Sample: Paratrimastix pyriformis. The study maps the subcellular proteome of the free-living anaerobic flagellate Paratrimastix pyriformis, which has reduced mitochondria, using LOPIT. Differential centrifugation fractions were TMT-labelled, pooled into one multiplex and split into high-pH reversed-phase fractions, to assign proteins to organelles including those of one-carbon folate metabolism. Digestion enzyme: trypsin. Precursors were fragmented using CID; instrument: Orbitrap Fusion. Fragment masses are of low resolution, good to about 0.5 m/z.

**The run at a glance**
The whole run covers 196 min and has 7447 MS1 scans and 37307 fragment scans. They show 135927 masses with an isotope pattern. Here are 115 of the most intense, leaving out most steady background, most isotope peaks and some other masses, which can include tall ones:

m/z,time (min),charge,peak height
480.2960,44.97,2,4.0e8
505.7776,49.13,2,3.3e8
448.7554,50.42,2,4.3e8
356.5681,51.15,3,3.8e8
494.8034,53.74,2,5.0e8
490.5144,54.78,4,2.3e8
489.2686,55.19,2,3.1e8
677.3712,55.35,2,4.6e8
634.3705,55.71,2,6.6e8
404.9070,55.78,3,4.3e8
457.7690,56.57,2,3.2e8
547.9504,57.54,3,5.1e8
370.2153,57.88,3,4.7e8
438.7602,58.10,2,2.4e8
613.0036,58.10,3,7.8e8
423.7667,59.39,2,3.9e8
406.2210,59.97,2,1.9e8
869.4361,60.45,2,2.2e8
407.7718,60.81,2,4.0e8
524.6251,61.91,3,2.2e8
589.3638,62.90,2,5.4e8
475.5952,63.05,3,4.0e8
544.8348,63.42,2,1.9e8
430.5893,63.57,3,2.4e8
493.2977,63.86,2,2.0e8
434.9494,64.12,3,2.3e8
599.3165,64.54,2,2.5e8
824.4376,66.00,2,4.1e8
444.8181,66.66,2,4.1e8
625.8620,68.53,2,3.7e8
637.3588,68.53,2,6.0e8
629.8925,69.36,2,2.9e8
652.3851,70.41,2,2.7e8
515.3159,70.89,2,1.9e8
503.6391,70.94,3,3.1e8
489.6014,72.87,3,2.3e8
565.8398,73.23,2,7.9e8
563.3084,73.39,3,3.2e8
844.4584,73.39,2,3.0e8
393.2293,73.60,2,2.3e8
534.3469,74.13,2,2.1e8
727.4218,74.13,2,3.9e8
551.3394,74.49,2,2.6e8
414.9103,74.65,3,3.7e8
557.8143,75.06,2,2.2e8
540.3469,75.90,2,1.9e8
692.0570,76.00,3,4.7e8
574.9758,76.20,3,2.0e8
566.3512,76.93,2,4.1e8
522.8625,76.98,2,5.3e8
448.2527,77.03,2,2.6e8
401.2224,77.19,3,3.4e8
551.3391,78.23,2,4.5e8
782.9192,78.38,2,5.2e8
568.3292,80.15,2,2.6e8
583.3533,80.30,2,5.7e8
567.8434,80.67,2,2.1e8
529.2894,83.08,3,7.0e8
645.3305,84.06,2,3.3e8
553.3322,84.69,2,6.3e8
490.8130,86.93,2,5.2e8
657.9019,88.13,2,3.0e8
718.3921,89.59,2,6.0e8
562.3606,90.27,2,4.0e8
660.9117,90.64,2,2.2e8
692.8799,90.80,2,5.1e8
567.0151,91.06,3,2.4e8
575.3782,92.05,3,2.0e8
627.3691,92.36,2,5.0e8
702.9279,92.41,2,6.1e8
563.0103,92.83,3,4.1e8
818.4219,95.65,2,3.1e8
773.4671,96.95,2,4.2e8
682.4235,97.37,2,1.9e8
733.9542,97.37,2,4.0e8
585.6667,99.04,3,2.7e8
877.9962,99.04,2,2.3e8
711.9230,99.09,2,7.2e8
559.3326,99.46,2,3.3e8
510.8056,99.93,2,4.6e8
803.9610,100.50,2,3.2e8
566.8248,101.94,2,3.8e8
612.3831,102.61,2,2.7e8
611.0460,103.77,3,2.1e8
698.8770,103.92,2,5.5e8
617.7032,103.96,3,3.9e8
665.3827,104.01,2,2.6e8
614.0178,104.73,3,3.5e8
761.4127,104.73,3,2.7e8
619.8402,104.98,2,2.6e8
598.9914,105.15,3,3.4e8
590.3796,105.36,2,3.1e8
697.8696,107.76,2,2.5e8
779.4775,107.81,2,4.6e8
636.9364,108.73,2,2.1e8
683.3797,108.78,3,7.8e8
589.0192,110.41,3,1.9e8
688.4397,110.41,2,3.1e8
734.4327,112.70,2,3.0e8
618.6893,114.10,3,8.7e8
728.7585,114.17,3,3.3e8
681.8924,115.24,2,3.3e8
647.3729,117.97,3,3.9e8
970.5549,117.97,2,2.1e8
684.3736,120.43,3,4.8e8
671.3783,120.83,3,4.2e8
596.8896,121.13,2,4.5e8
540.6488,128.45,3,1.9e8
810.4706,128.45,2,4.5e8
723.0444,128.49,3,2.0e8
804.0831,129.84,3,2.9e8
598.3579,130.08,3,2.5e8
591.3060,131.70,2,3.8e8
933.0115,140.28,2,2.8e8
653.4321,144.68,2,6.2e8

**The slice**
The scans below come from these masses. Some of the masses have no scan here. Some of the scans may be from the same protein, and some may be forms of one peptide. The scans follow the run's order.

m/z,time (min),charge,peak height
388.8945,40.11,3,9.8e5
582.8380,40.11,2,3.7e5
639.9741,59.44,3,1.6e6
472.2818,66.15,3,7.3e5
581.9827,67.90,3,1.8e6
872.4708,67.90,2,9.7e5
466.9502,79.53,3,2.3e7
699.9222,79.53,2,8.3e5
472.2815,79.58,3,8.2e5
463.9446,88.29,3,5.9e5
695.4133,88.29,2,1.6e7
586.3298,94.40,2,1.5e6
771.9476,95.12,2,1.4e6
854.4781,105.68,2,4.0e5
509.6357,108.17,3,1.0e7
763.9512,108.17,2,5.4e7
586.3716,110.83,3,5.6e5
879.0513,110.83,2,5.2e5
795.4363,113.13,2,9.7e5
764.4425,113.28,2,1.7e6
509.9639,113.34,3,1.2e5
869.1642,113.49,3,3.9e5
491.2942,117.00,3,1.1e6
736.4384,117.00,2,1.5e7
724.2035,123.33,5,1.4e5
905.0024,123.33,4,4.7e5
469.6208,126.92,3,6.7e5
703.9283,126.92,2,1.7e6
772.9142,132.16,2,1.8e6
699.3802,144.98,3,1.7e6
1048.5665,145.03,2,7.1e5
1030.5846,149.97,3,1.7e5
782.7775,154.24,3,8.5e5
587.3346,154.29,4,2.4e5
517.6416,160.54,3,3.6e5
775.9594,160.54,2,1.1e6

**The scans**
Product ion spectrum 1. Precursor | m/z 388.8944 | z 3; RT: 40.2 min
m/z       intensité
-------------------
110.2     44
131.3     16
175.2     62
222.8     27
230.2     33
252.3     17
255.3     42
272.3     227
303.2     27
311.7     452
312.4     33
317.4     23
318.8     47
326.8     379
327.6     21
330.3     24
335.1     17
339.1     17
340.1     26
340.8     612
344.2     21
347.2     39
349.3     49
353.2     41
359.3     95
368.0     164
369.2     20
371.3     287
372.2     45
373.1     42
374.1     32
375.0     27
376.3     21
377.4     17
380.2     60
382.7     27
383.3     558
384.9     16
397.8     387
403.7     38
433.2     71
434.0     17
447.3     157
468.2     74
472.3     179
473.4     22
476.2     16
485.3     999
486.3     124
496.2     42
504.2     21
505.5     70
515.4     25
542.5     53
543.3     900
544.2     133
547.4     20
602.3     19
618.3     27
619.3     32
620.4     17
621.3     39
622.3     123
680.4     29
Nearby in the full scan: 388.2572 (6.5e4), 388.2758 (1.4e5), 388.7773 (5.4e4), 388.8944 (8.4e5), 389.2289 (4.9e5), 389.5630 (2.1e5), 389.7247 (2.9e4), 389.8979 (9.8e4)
Top hit: [TMT6plex]-EIAHNVPR (confidence 0.99)
From: Ribosome production factor 1 (PAPYR_6219, A0ABQ8UI52)
What each peak is: y4 (485.3), b3 (543.3), b4++ (340.8), precursor-H2O+++ (383.3), y5++ (311.7), b5++ (397.8), y3 (371.3), y2 (272.3), b2 (472.3), b6++ (447.3), b3 isotope (544.2), y4 isotope (486.3), y5 (622.3), b1 (359.3), y1 (175.2), y3 isotope (372.2), imm(H) (110.2), y6++ (347.2), y7++ (403.7), b4 (680.4), a3 (515.4), b2 isotope (473.4)

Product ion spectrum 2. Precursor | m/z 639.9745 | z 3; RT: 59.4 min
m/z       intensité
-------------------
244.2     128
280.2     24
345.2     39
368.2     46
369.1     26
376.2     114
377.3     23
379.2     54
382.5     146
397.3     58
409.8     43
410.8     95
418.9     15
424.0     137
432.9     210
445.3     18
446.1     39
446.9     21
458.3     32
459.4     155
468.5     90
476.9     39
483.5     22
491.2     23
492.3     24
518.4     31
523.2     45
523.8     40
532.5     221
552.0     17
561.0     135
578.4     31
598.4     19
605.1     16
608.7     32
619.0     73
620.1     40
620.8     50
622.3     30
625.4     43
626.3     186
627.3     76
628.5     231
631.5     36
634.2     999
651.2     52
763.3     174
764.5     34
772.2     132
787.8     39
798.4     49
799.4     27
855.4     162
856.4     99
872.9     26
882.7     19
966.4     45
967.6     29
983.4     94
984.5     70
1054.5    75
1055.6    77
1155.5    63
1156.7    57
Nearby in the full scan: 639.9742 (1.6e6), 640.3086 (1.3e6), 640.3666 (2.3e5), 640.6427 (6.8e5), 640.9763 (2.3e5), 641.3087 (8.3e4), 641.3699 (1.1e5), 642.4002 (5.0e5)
Top hit: [TMT6plex]-DIPAHTAQGFC[Carbamidomethyl]DSNR (confidence 0.99)
From: Ribosome production factor 1 (PAPYR_6219, A0ABQ8UI52)
What each peak is: b8++ (532.5), b6++ (432.9), b4 (626.3), y7 (855.4), b7-H2O++ (459.4), b5++ (382.5), b9++ (561.0), b12++ (772.2), y3 (376.2), y7 isotope (856.4), y8 (983.4), b7++ (468.5), b4 isotope (627.3), y9 (1054.5), y8 isotope (984.5), y10 (1155.5), y10 isotope (1156.7), y5 (651.2), y6 (798.4), y8-NH3 (966.4), b1 (345.2), b2 (458.3), y10++ (578.4), y6 isotope (799.4), y8++ (492.3), y3 isotope (377.3), y4 (491.2)

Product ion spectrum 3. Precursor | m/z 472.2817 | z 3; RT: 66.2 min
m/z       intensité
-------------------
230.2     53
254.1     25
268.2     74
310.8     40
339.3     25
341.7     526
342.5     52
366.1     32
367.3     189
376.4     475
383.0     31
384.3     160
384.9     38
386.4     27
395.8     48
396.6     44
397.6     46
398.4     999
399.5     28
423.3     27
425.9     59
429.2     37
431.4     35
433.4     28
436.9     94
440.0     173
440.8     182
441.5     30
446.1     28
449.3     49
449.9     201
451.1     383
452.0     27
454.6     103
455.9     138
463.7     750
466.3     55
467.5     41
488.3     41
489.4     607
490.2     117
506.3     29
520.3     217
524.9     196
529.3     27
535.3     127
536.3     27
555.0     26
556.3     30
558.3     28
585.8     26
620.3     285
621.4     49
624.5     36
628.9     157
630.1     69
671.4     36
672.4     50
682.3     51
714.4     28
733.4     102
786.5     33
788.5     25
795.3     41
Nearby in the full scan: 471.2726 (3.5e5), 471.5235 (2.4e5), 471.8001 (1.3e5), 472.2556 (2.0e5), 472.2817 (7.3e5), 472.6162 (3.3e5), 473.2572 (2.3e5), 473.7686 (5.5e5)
Top hit: [TMT6plex]-HPAM[Oxidation]IMLK[TMT6plex] (confidence 0.99)
From: Ribosome production factor 1 (PAPYR_6219, A0ABQ8UI52)
What each peak is: b5++ (398.4), b6++ (463.7), y2 (489.4), b4++ (341.7), y1 (376.4), y3 (620.3), b7++ (520.3), y7++ (524.9), b1 or y4++ (367.3), y5++ (440.8), b3 (535.3), y2 isotope (490.2), y4 (733.4), b4 (682.3), y3 isotope (621.4), b5 (795.3), b3 isotope (536.3)

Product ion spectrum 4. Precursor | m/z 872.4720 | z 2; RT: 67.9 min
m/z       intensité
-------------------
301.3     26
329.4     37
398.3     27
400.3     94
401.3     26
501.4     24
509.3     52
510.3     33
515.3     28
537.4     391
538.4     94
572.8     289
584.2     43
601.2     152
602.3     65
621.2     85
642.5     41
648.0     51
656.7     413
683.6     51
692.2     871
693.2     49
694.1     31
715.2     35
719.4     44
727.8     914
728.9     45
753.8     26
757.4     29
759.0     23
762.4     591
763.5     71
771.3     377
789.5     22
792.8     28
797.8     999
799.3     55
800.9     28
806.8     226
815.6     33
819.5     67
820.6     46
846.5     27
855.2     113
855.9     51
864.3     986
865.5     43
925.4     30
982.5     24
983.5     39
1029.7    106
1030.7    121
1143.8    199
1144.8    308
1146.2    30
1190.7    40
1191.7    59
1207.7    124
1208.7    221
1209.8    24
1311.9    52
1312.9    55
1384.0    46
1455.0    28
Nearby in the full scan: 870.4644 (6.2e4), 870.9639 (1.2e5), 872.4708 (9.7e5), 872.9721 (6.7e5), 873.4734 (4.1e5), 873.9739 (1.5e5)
Top hit: [TMT6plex]-VAHPQGPINPAAASAN (confidence 0.99)
From: Ribosome production factor 1 (PAPYR_6219, A0ABQ8UI52)
What each peak is: precursor-NH3++ (864.3), b13++ (727.8), b12++ (692.2), b5 (762.4), b11++ (656.7), b3 (537.4), b14++ (771.3), b9++ (572.8), b15++ (806.8), b9 (1143.8), y7 (601.2), y13 (1207.7), b8 (1029.7), b2 (400.3), b3 isotope (538.4), b10++ (621.2), b5 isotope (763.5), b6 (819.5), y7 isotope (602.3), a3 (509.3), b11 (1311.9), y13-NH3 (1190.7), b1 (329.4), b2 isotope (401.3), a1 (301.3), y11 (982.5)

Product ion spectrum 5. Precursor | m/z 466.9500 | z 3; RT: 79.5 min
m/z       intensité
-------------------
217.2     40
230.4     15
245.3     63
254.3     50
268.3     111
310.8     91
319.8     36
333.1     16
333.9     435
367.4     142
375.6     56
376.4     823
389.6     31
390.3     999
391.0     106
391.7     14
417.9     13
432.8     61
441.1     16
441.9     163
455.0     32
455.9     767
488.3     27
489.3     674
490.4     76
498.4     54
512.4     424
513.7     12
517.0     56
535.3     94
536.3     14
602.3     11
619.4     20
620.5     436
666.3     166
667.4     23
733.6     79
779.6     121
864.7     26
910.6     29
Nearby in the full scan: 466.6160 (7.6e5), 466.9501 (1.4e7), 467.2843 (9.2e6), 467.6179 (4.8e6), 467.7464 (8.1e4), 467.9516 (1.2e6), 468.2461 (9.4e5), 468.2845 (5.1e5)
Compared with scan 3, the neutral mass is about 16.00 Da lighter. The peaks in common include that scan's b3, y1, y2, y3 and y4. Shifted by that mass, divided by the ion's charge: that scan's b4 to 666.3, b4++ to 333.9, b5 to 779.6, b5++ to 390.3, b6++ to 455.9.
Top hit: [TMT6plex]-HPAMIMLK[TMT6plex] (confidence 0.99)
From: Ribosome production factor 1 (PAPYR_6219, A0ABQ8UI52)
What each peak is: b5++ (390.3), y1 (376.4), b6++ (455.9), y2 (489.3), y3 (620.5), b4++ (333.9), b7++ (512.4), b4 (666.3), b1 or y4++ (367.4), b5 (779.6), b3++ (268.3), b3 (535.3), y3++ (310.8), y4 (733.6), y2 isotope (490.4), y2++ (245.3), y5++ (432.8), y7++ (517.0), b6 (910.6), y5 (864.7), b4 isotope (667.4), b3 isotope (536.3)

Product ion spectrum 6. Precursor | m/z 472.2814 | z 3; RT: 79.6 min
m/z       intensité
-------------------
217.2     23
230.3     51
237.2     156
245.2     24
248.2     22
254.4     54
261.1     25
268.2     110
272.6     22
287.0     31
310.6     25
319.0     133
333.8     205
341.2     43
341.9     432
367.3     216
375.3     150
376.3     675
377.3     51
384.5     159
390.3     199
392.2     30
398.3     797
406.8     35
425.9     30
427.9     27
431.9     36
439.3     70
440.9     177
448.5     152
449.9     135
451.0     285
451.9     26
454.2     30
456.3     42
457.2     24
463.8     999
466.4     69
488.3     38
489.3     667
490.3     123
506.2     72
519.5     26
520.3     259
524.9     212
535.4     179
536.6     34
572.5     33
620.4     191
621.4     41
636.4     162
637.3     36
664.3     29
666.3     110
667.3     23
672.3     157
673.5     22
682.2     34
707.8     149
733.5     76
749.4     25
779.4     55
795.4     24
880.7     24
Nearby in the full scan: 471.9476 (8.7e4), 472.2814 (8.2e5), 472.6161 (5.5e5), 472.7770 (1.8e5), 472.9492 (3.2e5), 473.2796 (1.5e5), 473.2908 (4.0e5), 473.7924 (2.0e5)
Same precursor as scan 3, but 13 min later. A modification may sit on another residue here, which would move the fragments between the two sites. Shared peaks include scan 3's b3, b6++, b7++, y1, y2, y5++ and y7++.
Top hit: [TMT6plex]-HPAMIM[Oxidation]LK[TMT6plex] (confidence 0.50); alternatively [TMT6plex]-HPAM[Oxidation]IMLK[TMT6plex] (confidence 0.45)
From: Ribosome production factor 1 (PAPYR_6219, A0ABQ8UI52)
What each peak is for the leading candidate: b6++ (463.8), y1 (376.3), y2 (489.3), b7++ (520.3), b1 (367.3), y7++ (524.9), b4++ (333.8), b5++ (390.3), b3 (535.4), y5++ (440.9), y3 (636.4), y4++ (375.3), y3++ (319.0), y2 isotope (490.3), b4 (666.3), b3++ (268.2), b5 (779.4), y1 isotope (377.3), y3 isotope (637.3), y4 (749.4), b4 isotope (667.3)

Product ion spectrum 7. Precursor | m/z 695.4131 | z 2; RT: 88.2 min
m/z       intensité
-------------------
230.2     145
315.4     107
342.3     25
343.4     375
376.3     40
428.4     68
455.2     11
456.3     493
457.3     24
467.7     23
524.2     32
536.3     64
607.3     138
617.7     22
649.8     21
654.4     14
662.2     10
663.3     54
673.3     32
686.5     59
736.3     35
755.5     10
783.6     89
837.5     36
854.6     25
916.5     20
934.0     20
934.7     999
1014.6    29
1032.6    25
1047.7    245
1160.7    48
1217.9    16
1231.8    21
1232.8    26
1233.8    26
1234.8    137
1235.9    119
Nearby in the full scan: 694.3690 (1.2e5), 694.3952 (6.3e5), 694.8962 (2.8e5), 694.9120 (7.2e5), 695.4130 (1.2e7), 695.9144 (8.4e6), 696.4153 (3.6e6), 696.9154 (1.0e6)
Top hit: [TMT6plex]-LLPTEAC[Carbamidomethyl]K[TMT6plex] (confidence 0.99)
From: Ribosome production factor 1 (PAPYR_6219, A0ABQ8UI52)
What each peak is: y6 (934.7), b2 (456.3), b1 (343.4), y7 (1047.7), y3 (607.3), a1 (315.4), b5 (783.6), a2 (428.4), y2 (536.3), precursor-H2O++ (686.5), y1 (376.3), y5 (837.5), y4 (736.3), b7 (1014.6), b6 (854.6), b2 isotope (457.3), y6++ (467.7), y6-H2O (916.5), b4 (654.4)

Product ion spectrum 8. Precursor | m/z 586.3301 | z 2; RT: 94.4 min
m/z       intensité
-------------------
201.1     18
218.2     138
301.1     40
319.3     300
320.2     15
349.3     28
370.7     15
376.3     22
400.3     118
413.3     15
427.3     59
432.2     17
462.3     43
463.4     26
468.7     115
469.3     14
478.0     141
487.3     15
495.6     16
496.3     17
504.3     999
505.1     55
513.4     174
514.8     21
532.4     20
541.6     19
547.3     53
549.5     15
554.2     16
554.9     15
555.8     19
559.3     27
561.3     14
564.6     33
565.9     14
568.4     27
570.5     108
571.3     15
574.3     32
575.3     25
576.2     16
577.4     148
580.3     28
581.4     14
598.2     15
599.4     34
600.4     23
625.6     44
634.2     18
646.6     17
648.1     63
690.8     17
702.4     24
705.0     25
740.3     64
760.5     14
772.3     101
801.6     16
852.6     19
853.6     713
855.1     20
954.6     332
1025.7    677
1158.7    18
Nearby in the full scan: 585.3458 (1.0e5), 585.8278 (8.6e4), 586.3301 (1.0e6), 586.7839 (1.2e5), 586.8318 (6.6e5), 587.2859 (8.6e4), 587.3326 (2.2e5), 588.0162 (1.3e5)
Top hit: [TMT6plex]-GLPQDITAQ (confidence 0.99)
From: Ribosome production factor 1 (PAPYR_6219, A0ABQ8UI52)
What each peak is: b6 (853.6), b8 (1025.7), b7 (954.6), y3 (319.3), precursor-H2O++ (577.4), y2 (218.2), b2 (400.3), y7 (772.3), b5 (740.3), y5 (547.3), b4 (625.6), y3-H2O (301.1)

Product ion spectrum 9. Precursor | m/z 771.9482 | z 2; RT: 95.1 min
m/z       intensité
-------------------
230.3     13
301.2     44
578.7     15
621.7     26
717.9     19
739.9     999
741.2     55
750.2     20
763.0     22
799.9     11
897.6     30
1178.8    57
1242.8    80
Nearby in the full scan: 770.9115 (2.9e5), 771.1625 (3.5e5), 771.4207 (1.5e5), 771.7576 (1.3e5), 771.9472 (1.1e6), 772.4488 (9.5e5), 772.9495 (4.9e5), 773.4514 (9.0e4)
Top hit: [TMT6plex]-APM[Oxidation]TPLTQAVLR (confidence 0.60)
From: Ribosome production factor 1 (PAPYR_6219, A0ABQ8UI52), if the peptide is right
What each peak is: y11 (1242.8), b1 (301.2), y8 (897.6), y11++ (621.7), precursor-H2O++ (763.0)

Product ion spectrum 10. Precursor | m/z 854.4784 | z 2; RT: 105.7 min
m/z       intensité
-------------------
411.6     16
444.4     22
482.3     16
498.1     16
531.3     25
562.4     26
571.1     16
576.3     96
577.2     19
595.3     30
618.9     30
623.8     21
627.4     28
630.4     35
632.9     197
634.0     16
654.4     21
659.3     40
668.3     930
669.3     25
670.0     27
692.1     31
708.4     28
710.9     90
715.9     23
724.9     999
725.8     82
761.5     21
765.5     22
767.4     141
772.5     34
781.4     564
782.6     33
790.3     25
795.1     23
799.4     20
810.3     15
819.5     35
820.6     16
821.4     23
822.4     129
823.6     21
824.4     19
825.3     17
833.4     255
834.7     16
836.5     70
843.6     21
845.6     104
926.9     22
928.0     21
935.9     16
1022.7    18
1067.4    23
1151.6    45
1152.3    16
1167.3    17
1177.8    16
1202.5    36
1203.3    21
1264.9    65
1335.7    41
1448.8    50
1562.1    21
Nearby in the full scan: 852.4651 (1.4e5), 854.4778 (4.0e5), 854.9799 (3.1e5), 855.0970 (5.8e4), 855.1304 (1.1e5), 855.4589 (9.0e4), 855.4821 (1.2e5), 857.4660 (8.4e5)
Top hit: [TMT6plex]-TAEVHSPAEIAILQ (confidence 0.99)
From: Ribosome production factor 1 (PAPYR_6219, A0ABQ8UI52)
What each peak is: b12++ (724.9), b11++ or y6-H2O (668.3), b13++ (781.4), b10++ (632.9), b5 (767.4), precursor-H2O++ (845.6), b9++ (576.3), b12 (1448.8), b9 (1151.6), b11 (1335.7), b4 (630.4), b3 (531.3), y4 (444.4)

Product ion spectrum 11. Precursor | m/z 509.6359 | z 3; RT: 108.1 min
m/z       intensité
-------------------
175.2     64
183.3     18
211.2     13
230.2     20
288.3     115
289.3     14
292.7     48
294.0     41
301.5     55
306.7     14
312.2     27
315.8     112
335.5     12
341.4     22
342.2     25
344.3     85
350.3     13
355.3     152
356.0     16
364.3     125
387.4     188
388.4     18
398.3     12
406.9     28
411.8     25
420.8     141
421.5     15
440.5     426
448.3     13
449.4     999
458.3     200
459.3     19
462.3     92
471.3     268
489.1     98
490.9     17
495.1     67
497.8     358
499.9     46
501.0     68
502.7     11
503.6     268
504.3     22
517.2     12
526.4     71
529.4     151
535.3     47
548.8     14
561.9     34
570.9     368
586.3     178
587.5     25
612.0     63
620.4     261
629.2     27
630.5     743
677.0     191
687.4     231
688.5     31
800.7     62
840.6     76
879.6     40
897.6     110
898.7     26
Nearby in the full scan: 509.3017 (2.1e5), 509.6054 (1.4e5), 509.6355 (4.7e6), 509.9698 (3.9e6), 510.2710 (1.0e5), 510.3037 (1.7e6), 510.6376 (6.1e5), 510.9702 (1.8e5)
Top hit: [TMT6plex]-APMTPLTQAVLR (confidence 0.99)
From: Ribosome production factor 1 (PAPYR_6219, A0ABQ8UI52)
What each peak is: y8++ (449.4), b4 (630.5), y8-H2O++ or y4-H2O (440.5), b9++ (570.9), b7++ (471.3), b10++ (620.4), y6 (687.4), y4 (458.3), b11++ (677.0), y3 (387.4), y5 (586.3), b3 (529.4), b6++ (420.8), b5++ (364.3), y2 (288.3), b4++ (315.8), y8 (897.6), b7-H2O++ (462.3), y6++ (344.3), b6 (840.6), b8-H2O++ (526.4), y1 (175.2), y7 (800.7), y9++ (499.9), y8-H2O (879.6), b9-H2O++ (561.9), y6 isotope (688.5), y8 isotope (898.7), y5 isotope (587.5), y4 isotope (459.3), y3 isotope (388.4)

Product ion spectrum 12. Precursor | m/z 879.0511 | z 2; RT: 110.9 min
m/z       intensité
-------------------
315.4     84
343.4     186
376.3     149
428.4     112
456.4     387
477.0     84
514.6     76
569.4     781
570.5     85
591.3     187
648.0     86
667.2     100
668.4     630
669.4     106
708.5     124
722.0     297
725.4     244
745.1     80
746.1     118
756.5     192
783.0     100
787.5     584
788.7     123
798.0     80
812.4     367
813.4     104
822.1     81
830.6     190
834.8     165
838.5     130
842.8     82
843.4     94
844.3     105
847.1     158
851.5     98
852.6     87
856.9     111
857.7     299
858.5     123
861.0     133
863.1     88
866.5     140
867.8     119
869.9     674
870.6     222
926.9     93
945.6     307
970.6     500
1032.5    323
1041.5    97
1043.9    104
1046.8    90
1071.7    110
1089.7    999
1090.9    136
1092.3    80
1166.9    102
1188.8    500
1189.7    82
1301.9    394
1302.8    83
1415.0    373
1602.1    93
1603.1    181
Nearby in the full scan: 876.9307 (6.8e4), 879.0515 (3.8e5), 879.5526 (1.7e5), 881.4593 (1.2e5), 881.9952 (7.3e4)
Top hit: [TMT6plex]-LILVGSGTPVNTK[TMT6plex] (confidence 0.99)
From: Ribosome production factor 1 (PAPYR_6219, A0ABQ8UI52)
What each peak is: y9 (1089.7), b3 (569.4), precursor-H2O++ (869.9), b4 (668.4), y5 (787.5), y10 (1188.8), b8 (970.6), y11 (1301.9), b2 (456.4), y12 (1415.0), b6 (812.4), y8 (1032.5), y7 (945.6), b5 (725.4), y3 (591.3), b1 (343.4), y1 (376.3), y9 isotope (1090.9), y5 isotope (788.7), a2 (428.4), y9-H2O (1071.7), b4 isotope (669.4), b6 isotope (813.4), b10 (1166.9), b7-H2O (851.5), b3 isotope (570.5), a1 (315.4), y11 isotope (1302.8), y10 isotope (1189.7)

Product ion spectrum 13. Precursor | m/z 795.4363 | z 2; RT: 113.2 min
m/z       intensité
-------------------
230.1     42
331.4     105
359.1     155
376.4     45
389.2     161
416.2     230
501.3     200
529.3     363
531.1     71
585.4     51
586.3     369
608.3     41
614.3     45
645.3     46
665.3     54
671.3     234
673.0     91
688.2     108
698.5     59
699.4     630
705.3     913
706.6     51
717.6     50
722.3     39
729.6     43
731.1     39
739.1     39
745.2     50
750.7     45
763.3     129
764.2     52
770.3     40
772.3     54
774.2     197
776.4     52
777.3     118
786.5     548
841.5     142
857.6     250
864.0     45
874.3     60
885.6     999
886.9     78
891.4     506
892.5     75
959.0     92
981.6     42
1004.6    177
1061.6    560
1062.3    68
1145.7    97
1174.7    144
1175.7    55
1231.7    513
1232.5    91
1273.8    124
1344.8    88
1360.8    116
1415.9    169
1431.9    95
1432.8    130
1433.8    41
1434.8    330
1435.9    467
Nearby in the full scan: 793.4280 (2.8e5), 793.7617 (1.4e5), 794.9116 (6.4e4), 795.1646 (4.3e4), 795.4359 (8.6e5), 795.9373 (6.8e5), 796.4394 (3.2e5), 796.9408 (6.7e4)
Top hit: [TMT6plex]-EGLGLWPYQAAR (confidence 0.99)
From: Ribosome production factor 1 (PAPYR_6219, A0ABQ8UI52)
What each peak is: b6 (885.6), y6 (705.3), b5 (699.4), y9 (1061.6), precursor-H2O++ (786.5), y11 (1231.7), y7 (891.4), b4 (586.3), b3 (529.3), b2 (416.2), a3 (501.3), y8 (1004.6), b11 (1415.9), b1 (359.1), y10 (1174.7), b9 (1273.8), a1 (331.4), b8 (1145.7), y11 isotope (1232.5), b10 (1344.8), y7 isotope (892.5), y10 isotope (1175.7), y5 (608.3)

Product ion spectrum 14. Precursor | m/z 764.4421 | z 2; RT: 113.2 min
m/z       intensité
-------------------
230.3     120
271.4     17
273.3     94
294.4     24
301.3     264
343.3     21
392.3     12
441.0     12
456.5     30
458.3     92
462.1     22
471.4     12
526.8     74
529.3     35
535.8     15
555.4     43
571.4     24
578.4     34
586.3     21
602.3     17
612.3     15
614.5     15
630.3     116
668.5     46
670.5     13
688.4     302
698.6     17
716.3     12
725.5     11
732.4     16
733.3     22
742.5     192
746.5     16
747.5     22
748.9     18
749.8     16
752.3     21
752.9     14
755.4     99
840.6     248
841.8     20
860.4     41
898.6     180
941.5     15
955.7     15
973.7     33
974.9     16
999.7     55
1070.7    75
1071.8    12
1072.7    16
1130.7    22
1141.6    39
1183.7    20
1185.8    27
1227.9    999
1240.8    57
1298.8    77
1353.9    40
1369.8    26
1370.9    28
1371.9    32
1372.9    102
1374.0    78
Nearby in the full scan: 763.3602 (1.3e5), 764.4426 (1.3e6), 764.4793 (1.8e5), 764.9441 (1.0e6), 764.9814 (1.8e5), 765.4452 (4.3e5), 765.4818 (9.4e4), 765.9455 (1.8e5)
Relative to scan 11, the neutral mass is about 0.98 Da heavier. The peaks in common include that scan's b3, b4, b6 and y4.
Top hit: [TMT6plex]-APMTPLTQ[Deamidated]AVLR (confidence 0.98)
From: Ribosome production factor 1 (PAPYR_6219, A0ABQ8UI52)
What each peak is: y11 (1227.9), y6 (688.4), b1 (301.3), b6 (840.6), y8 (898.6), b4 (630.3), precursor-H2O++ (755.4), a1 (273.3), y4 (458.3), b8 (1070.7), b10 (1240.8), y9 (999.7), b11 (1353.9), b9 (1141.6), b3 (529.3), y10 (1130.7), b8 isotope (1071.8)

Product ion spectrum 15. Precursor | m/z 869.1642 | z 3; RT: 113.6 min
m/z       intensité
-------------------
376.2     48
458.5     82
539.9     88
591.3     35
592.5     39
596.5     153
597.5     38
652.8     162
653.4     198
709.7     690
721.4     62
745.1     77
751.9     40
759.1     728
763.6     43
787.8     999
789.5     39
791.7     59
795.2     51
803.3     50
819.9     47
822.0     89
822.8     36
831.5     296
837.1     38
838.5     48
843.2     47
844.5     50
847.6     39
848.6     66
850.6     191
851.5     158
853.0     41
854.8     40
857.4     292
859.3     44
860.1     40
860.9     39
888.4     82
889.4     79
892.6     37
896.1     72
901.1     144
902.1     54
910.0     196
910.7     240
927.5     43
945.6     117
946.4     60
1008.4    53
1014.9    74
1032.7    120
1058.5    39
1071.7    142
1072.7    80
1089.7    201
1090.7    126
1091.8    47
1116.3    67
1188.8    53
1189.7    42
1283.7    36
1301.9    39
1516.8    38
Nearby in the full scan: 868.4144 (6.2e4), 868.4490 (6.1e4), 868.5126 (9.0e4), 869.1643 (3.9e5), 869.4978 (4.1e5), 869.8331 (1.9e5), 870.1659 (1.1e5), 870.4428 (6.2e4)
Against scan 12, the neutral mass is about 848.38 Da heavier. Recurring here: scan 12's y1, y3, y7, y8, y9, y10 and y11. Shifted by that mass: scan 12's b4 to 1516.8 (b11 here).
Top hit: [TMT6plex]-NIYTHGYLILVGSGTPVNTK[TMT6plex] (confidence 0.99)
From: Ribosome production factor 1 (PAPYR_6219, A0ABQ8UI52)
What each peak is: b12++ or y5 (787.8), b11++ (759.1), b10++ (709.7), y9 (1089.7), b15++ (910.0), b14-H2O++ (850.6), b9++ (652.8), b8++ (596.5), b15-H2O++ (901.1), y9-H2O (1071.7), y9 isotope (1090.7), y8 (1032.7), y7 (945.6), b13-H2O++ (822.0), b7++ (539.9), y6 (888.4), b6++ (458.5), b4 (721.4), y7 isotope (946.4), y10 (1188.8), b17++ (1008.4), y1 (376.2), y10 isotope (1189.7), y11 (1301.9), a3 (592.5), b11 (1516.8), y3 (591.3)

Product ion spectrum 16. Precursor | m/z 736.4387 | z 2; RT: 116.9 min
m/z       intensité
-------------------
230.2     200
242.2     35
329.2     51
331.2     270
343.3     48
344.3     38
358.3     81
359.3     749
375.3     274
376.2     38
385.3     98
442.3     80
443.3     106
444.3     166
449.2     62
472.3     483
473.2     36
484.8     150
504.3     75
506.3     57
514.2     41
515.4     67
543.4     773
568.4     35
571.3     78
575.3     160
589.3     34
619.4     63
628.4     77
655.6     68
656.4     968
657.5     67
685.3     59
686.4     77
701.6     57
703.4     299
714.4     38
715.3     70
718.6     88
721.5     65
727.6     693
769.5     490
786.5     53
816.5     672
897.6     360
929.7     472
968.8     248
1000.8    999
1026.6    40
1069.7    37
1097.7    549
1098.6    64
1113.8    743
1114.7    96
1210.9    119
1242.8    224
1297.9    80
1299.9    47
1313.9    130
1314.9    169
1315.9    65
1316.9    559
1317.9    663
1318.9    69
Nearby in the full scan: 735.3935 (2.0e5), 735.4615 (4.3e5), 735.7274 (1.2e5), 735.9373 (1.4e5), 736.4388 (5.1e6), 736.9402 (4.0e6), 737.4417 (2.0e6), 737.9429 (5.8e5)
Top hit: [TMT6plex]-EIAILQAELSR (confidence 0.99)
From: Ribosome production factor 1 (PAPYR_6219, A0ABQ8UI52)
What each peak is: y9 (1000.8), b4 (656.4), b3 (543.4), b1 (359.3), y10 (1113.8), precursor-H2O++ (727.6), y7 (816.5), b8 (1097.7), b5 (769.5), b2 (472.3), y8 (929.7), b6 (897.6), y6 (703.4), y3 (375.3), a1 (331.2), b7 (968.8), a2 (444.3), y5 (575.3), b9 (1210.9), y10 isotope (1114.7), y3-NH3 (358.3), b10 (1297.9), a4 (628.4), y6-NH3 (686.4), y4 (504.3), a3 (515.4), b4 isotope (657.5), b8 isotope (1098.6), y6-H2O (685.3), y3 isotope (376.2), a8 (1069.7), b2 isotope (473.2)

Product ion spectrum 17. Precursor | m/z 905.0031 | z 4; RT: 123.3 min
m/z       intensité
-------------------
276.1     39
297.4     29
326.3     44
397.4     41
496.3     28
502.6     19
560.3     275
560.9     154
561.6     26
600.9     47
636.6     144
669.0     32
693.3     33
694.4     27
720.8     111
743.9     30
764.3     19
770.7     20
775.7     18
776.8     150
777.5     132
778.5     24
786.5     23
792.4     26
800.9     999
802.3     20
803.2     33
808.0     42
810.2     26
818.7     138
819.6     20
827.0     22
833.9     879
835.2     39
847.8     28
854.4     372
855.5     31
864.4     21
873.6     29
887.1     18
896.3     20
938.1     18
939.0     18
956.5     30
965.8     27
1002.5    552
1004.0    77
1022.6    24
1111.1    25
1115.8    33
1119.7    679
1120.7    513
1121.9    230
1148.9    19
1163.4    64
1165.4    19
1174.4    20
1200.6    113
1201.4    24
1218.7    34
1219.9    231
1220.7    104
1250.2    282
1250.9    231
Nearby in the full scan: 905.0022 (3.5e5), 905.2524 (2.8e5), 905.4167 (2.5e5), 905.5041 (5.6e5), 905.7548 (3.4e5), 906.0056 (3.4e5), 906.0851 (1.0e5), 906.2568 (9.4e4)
Top hit: [TMT6plex]-ATHPTPVAPVAPAPVAPAQPEVAVPPAGQFAYLR (confidence 0.90)
From: Ribosome production factor 1 (PAPYR_6219, A0ABQ8UI52)
What each peak is: y10 (1119.7), b19++ (1002.5), y10 isotope (1120.7), y7 (854.4), y10++ (560.3), b11++ or b4 (636.6), b15++ (818.7), b13++ (720.8), y15++ (808.0), y11 (1218.7), y7 isotope (855.5), y9 (1022.6)

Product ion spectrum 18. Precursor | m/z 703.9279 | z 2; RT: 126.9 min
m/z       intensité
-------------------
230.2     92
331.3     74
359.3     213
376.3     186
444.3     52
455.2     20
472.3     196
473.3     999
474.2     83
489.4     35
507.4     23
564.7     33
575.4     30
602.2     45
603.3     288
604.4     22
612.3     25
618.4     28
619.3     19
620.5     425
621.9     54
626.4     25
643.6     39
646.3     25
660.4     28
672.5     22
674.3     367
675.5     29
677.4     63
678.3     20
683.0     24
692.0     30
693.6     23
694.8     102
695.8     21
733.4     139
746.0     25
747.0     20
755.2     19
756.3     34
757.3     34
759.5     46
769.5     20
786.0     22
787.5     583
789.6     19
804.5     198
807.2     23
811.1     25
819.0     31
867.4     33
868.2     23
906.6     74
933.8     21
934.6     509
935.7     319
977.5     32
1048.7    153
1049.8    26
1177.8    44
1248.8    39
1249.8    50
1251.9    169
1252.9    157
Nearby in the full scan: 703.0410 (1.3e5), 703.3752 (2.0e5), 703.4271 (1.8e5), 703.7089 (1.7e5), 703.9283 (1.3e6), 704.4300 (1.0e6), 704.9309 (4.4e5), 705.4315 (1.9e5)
Top hit: [TMT6plex]-EIMALFPK[TMT6plex] (confidence 0.99)
From: Ribosome production factor 1 (PAPYR_6219, A0ABQ8UI52)
What each peak is: y2 (473.3), b5 (787.5), b6 (934.6), y3 (620.5), b4 (674.3), b6 isotope (935.7), b3 (603.3), b1 (359.3), y5 (804.5), b2 (472.3), y1 (376.3), y7 (1048.7), y4 (733.4), precursor-H2O++ (694.8), y2 isotope (474.2), a1 (331.3), a6 (906.6), a2 (444.3), a5 (759.5), a3 (575.4), b4 isotope (675.5), y7 isotope (1049.8), b3 isotope (604.4), b5-H2O (769.5)

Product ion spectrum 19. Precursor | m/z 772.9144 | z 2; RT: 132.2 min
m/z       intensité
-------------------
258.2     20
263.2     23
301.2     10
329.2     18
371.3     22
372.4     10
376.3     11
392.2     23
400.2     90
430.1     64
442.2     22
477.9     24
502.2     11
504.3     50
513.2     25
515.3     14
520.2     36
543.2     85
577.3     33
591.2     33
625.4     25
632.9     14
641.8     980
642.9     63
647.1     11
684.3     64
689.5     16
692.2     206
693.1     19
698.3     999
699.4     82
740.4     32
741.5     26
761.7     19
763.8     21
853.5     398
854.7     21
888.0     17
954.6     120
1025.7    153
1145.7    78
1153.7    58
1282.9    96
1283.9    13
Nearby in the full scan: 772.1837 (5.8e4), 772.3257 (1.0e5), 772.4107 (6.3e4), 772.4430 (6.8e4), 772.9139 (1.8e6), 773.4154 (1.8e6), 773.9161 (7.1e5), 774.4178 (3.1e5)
Against scan 8, the neutral mass is about 373.17 Da heavier. The peaks in common include scan 8's b2, b4, b5, b6, b7 and b8. Moved by the same mass: that scan's y2 to 591.2 (y5 here), y3 to 692.2 (y6 here), y7 to 1145.7 (y10 here).
Top hit: [TMT6plex]-GLPQDITAQEIM (confidence 0.99)
From: Ribosome production factor 1 (PAPYR_6219, A0ABQ8UI52)
What each peak is: b6 (853.5), y6 (692.2), b8 (1025.7), b7 (954.6), b10 (1282.9), b2 (400.2), y10 (1145.7), b9 (1153.7), y4 (520.2), y5 (591.2), b5 (740.4), b4 (625.4), y2 (263.2), y3 (392.2), precursor-H2O++ (763.8), b6 isotope (854.7), y6 isotope (693.1), b10 isotope (1283.9), y4-H2O (502.2)

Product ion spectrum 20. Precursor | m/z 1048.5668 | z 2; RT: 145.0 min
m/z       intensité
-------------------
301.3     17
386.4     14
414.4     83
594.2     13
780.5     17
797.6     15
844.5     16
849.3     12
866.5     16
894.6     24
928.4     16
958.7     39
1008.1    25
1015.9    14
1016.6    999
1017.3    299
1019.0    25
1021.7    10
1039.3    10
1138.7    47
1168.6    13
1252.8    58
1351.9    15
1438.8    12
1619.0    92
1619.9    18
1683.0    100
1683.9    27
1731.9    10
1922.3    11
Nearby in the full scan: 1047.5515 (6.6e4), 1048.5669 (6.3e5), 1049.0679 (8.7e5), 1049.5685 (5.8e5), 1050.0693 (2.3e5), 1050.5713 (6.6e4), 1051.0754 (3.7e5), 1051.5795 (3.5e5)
Top hit: [TMT6plex]-ALPM[Oxidation]SVNPIMTQFFVR (confidence 0.99)
From: Ribosome production factor 1 (PAPYR_6219, A0ABQ8UI52)
What each peak is: y14 (1683.0), b2 (414.4), y10 (1252.8), y9 (1138.7), b7 (958.7), y14 isotope (1683.9), b1 (301.3), b6 (844.5), y6 (797.6), a2 (386.4)

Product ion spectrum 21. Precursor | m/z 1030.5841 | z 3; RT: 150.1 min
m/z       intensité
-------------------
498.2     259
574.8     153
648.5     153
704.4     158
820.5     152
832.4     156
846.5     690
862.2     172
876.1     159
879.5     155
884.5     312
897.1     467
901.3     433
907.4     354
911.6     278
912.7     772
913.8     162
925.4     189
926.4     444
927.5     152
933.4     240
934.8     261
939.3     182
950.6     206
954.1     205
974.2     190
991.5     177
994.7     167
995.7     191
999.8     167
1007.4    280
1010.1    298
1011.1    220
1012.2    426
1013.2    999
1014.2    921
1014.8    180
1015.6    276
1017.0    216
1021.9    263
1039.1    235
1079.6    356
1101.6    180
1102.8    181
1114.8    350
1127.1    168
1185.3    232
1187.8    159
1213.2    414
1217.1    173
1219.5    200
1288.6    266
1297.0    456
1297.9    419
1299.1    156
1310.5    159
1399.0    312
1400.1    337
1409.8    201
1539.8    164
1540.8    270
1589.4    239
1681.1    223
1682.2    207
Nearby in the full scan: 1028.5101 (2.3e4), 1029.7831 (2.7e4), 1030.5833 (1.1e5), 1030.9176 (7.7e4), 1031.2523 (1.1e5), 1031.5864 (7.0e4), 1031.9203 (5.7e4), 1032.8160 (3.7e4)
Top hit: LTLGLPAPVAPAPVTPANPDAITPQATLNLR (confidence 0.90)
From: Ribosome production factor 1 (PAPYR_6219, A0ABQ8UI52)
What each peak is: y8 (912.7), y16++ (846.5), y17++ (897.1), y26++ (1297.0), y24++ (1213.2), y21++ (1079.6), y22++ (1114.8), b15 isotope (1400.1), b15 (1399.0), b22++ (1039.1), b18 (1681.1), b18 isotope (1682.2), y13 (1409.8), b12 (1101.6), y8 isotope (913.8), b18-H2O++ (832.4), b7-H2O (648.5)

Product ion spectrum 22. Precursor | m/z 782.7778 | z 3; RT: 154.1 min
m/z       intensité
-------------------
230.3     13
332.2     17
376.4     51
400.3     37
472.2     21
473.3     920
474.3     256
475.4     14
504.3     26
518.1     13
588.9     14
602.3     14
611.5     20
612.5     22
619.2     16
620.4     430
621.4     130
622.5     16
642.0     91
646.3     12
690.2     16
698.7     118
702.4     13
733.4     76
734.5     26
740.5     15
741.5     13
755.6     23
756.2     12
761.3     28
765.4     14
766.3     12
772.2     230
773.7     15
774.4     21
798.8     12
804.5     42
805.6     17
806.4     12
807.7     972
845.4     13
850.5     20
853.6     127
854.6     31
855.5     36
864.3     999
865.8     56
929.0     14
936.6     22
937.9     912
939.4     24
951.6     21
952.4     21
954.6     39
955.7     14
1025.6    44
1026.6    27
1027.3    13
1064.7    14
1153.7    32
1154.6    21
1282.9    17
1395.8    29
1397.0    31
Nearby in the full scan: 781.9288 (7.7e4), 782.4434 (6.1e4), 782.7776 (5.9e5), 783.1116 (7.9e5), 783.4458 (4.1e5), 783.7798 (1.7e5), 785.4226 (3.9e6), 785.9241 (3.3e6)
Relative to scan 19, this peptide measures about 801.50 Da heavier. The peaks in common include scan 19's b2, b6, b7, b8 and b9.
Top hit: [TMT6plex]-GLPQDITAQEIM[Oxidation]ALFPK[TMT6plex] (confidence 0.99)
From: Ribosome production factor 1 (PAPYR_6219, A0ABQ8UI52)
What each peak is: b14++ (864.3), b13++ (807.7), y2 (473.3), b15++ (937.9), y3 (620.4), y2 isotope (474.3), b12++ (772.2), y3 isotope (621.4), b6 (853.6), b11++ (698.7), b10++ (642.0), y4 (733.4), y1 (376.4), b8 (1025.6), y5 (804.5), b7 (954.6), b2 (400.3), b9 (1153.7), b11 isotope (1397.0), b6 isotope (854.6), b11 (1395.8), b8 isotope (1026.6), y4 isotope (734.5), b8-H2O++ (504.3), b7-H2O (936.6), b9 isotope (1154.6), y6 (951.6), y5 isotope (805.6), b7 isotope (955.7)

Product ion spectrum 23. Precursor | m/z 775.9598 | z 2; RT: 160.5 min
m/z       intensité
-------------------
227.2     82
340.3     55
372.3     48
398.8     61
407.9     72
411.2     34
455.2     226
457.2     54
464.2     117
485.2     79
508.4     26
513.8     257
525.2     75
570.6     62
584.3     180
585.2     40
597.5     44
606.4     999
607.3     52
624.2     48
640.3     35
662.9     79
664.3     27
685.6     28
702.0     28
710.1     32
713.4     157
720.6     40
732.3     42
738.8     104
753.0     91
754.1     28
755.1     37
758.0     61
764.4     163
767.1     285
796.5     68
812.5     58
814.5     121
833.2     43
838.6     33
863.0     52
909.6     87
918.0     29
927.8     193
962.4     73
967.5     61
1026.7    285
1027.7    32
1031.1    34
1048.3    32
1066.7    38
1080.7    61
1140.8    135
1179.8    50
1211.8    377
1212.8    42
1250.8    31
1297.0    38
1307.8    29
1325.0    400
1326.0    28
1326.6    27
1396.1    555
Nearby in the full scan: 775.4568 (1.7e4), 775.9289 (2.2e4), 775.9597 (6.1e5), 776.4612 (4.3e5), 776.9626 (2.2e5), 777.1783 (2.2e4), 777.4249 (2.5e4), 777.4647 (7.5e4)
Top hit: [TMT6plex]-AALVETLVNAIAH (confidence 0.99)
From: Ribosome production factor 1 (PAPYR_6219, A0ABQ8UI52)
What each peak is: b12 (1396.1), b11 (1325.0), b10 (1211.8), precursor-H2O++ (767.1), b8 (1026.7), b7 (927.8), b4 (584.3), b5 (713.4), b9 (1140.8), b6 (814.5), b7-H2O (909.6), y2 (227.2), b3 (485.2), y5 (525.2), b6-H2O (796.5), y9 (967.5), y3 (340.3), y11 (1179.8), b2 (372.3), b10 isotope (1212.8), y7-NH3 (720.6), b4 isotope (585.2), y10 (1066.7), y4 (411.2), y8 (838.6), b8 isotope (1027.7), y12 (1250.8), b11-NH3 (1307.8), a5 (685.6), b11 isotope (1326.0), y5-NH3 (508.4)

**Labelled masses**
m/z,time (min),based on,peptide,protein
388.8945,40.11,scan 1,[TMT6plex]-EIAHNVPR,Ribosome production factor 1 (A0ABQ8UI52)
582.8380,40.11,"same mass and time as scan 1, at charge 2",[TMT6plex]-EIAHNVPR,Ribosome production factor 1 (A0ABQ8UI52)
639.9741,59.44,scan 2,[TMT6plex]-DIPAHTAQGFC[Carbamidomethyl]DSNR,Ribosome production factor 1 (A0ABQ8UI52)
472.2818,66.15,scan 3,[TMT6plex]-HPAM[Oxidation]IMLK[TMT6plex],Ribosome production factor 1 (A0ABQ8UI52)
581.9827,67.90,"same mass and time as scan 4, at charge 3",[TMT6plex]-VAHPQGPINPAAASAN,Ribosome production factor 1 (A0ABQ8UI52)
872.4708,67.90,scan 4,[TMT6plex]-VAHPQGPINPAAASAN,Ribosome production factor 1 (A0ABQ8UI52)
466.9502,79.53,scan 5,[TMT6plex]-HPAMIMLK[TMT6plex],Ribosome production factor 1 (A0ABQ8UI52)
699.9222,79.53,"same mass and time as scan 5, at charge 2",[TMT6plex]-HPAMIMLK[TMT6plex],Ribosome production factor 1 (A0ABQ8UI52)
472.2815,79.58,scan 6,[TMT6plex]-HPAMIM[Oxidation]LK[TMT6plex] (site uncertain),Ribosome production factor 1 (A0ABQ8UI52)
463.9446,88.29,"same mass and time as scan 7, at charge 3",[TMT6plex]-LLPTEAC[Carbamidomethyl]K[TMT6plex],Ribosome production factor 1 (A0ABQ8UI52)
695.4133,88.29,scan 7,[TMT6plex]-LLPTEAC[Carbamidomethyl]K[TMT6plex],Ribosome production factor 1 (A0ABQ8UI52)
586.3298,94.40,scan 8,[TMT6plex]-GLPQDITAQ,Ribosome production factor 1 (A0ABQ8UI52)
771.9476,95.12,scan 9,[TMT6plex]-APM[Oxidation]TPLTQAVLR (uncertain),"Ribosome production factor 1 (A0ABQ8UI52), if the peptide is right"
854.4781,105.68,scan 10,[TMT6plex]-TAEVHSPAEIAILQ,Ribosome production factor 1 (A0ABQ8UI52)
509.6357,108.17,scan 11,[TMT6plex]-APMTPLTQAVLR,Ribosome production factor 1 (A0ABQ8UI52)
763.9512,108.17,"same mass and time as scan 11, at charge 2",[TMT6plex]-APMTPLTQAVLR,Ribosome production factor 1 (A0ABQ8UI52)
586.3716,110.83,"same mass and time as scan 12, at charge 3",[TMT6plex]-LILVGSGTPVNTK[TMT6plex],Ribosome production factor 1 (A0ABQ8UI52)
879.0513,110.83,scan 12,[TMT6plex]-LILVGSGTPVNTK[TMT6plex],Ribosome production factor 1 (A0ABQ8UI52)
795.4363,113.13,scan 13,[TMT6plex]-EGLGLWPYQAAR,Ribosome production factor 1 (A0ABQ8UI52)
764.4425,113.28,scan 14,[TMT6plex]-APMTPLTQ[Deamidated]AVLR,Ribosome production factor 1 (A0ABQ8UI52)
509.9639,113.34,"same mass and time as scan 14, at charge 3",[TMT6plex]-APMTPLTQ[Deamidated]AVLR,Ribosome production factor 1 (A0ABQ8UI52)
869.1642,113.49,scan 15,[TMT6plex]-NIYTHGYLILVGSGTPVNTK[TMT6plex],Ribosome production factor 1 (A0ABQ8UI52)
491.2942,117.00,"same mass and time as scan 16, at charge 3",[TMT6plex]-EIAILQAELSR,Ribosome production factor 1 (A0ABQ8UI52)
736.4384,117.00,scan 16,[TMT6plex]-EIAILQAELSR,Ribosome production factor 1 (A0ABQ8UI52)
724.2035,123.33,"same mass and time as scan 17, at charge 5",[TMT6plex]-ATHPTPVAPVAPAPVAPAQPEVAVPPAGQFAYLR,Ribosome production factor 1 (A0ABQ8UI52)
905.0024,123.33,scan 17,[TMT6plex]-ATHPTPVAPVAPAPVAPAQPEVAVPPAGQFAYLR,Ribosome production factor 1 (A0ABQ8UI52)
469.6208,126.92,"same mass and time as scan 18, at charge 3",[TMT6plex]-EIMALFPK[TMT6plex],Ribosome production factor 1 (A0ABQ8UI52)
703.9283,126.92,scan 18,[TMT6plex]-EIMALFPK[TMT6plex],Ribosome production factor 1 (A0ABQ8UI52)
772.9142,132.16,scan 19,[TMT6plex]-GLPQDITAQEIM,Ribosome production factor 1 (A0ABQ8UI52)
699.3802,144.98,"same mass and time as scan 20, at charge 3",[TMT6plex]-ALPM[Oxidation]SVNPIMTQFFVR,Ribosome production factor 1 (A0ABQ8UI52)
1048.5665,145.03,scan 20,[TMT6plex]-ALPM[Oxidation]SVNPIMTQFFVR,Ribosome production factor 1 (A0ABQ8UI52)
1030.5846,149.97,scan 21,LTLGLPAPVAPAPVTPANPDAITPQATLNLR,Ribosome production factor 1 (A0ABQ8UI52)
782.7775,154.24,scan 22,[TMT6plex]-GLPQDITAQEIM[Oxidation]ALFPK[TMT6plex],Ribosome production factor 1 (A0ABQ8UI52)
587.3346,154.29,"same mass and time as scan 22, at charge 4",[TMT6plex]-GLPQDITAQEIM[Oxidation]ALFPK[TMT6plex],Ribosome production factor 1 (A0ABQ8UI52)
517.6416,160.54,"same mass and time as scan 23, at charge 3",[TMT6plex]-AALVETLVNAIAH,Ribosome production factor 1 (A0ABQ8UI52)
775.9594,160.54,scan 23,[TMT6plex]-AALVETLVNAIAH,Ribosome production factor 1 (A0ABQ8UI52)

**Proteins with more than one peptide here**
- Scans 1, 2, 3, 4, 5, 6, 7, 8, 10, 11, 12, 13, 14, 15, 16, 17, 18, 19, 20, 21, 22 and 23: 19 peptides of Ribosome production factor 1 (PAPYR_6219, A0ABQ8UI52). These scans cover residues 675-682, 765-784, 802-809, 865-883, 914-925, 952-966, 982-1032, 1080-1110, 1117-1124, 1138-1153, 1159-1170, 1233-1245 and 1287-1302 of its 1488 residues. Scan 9 may belong here too.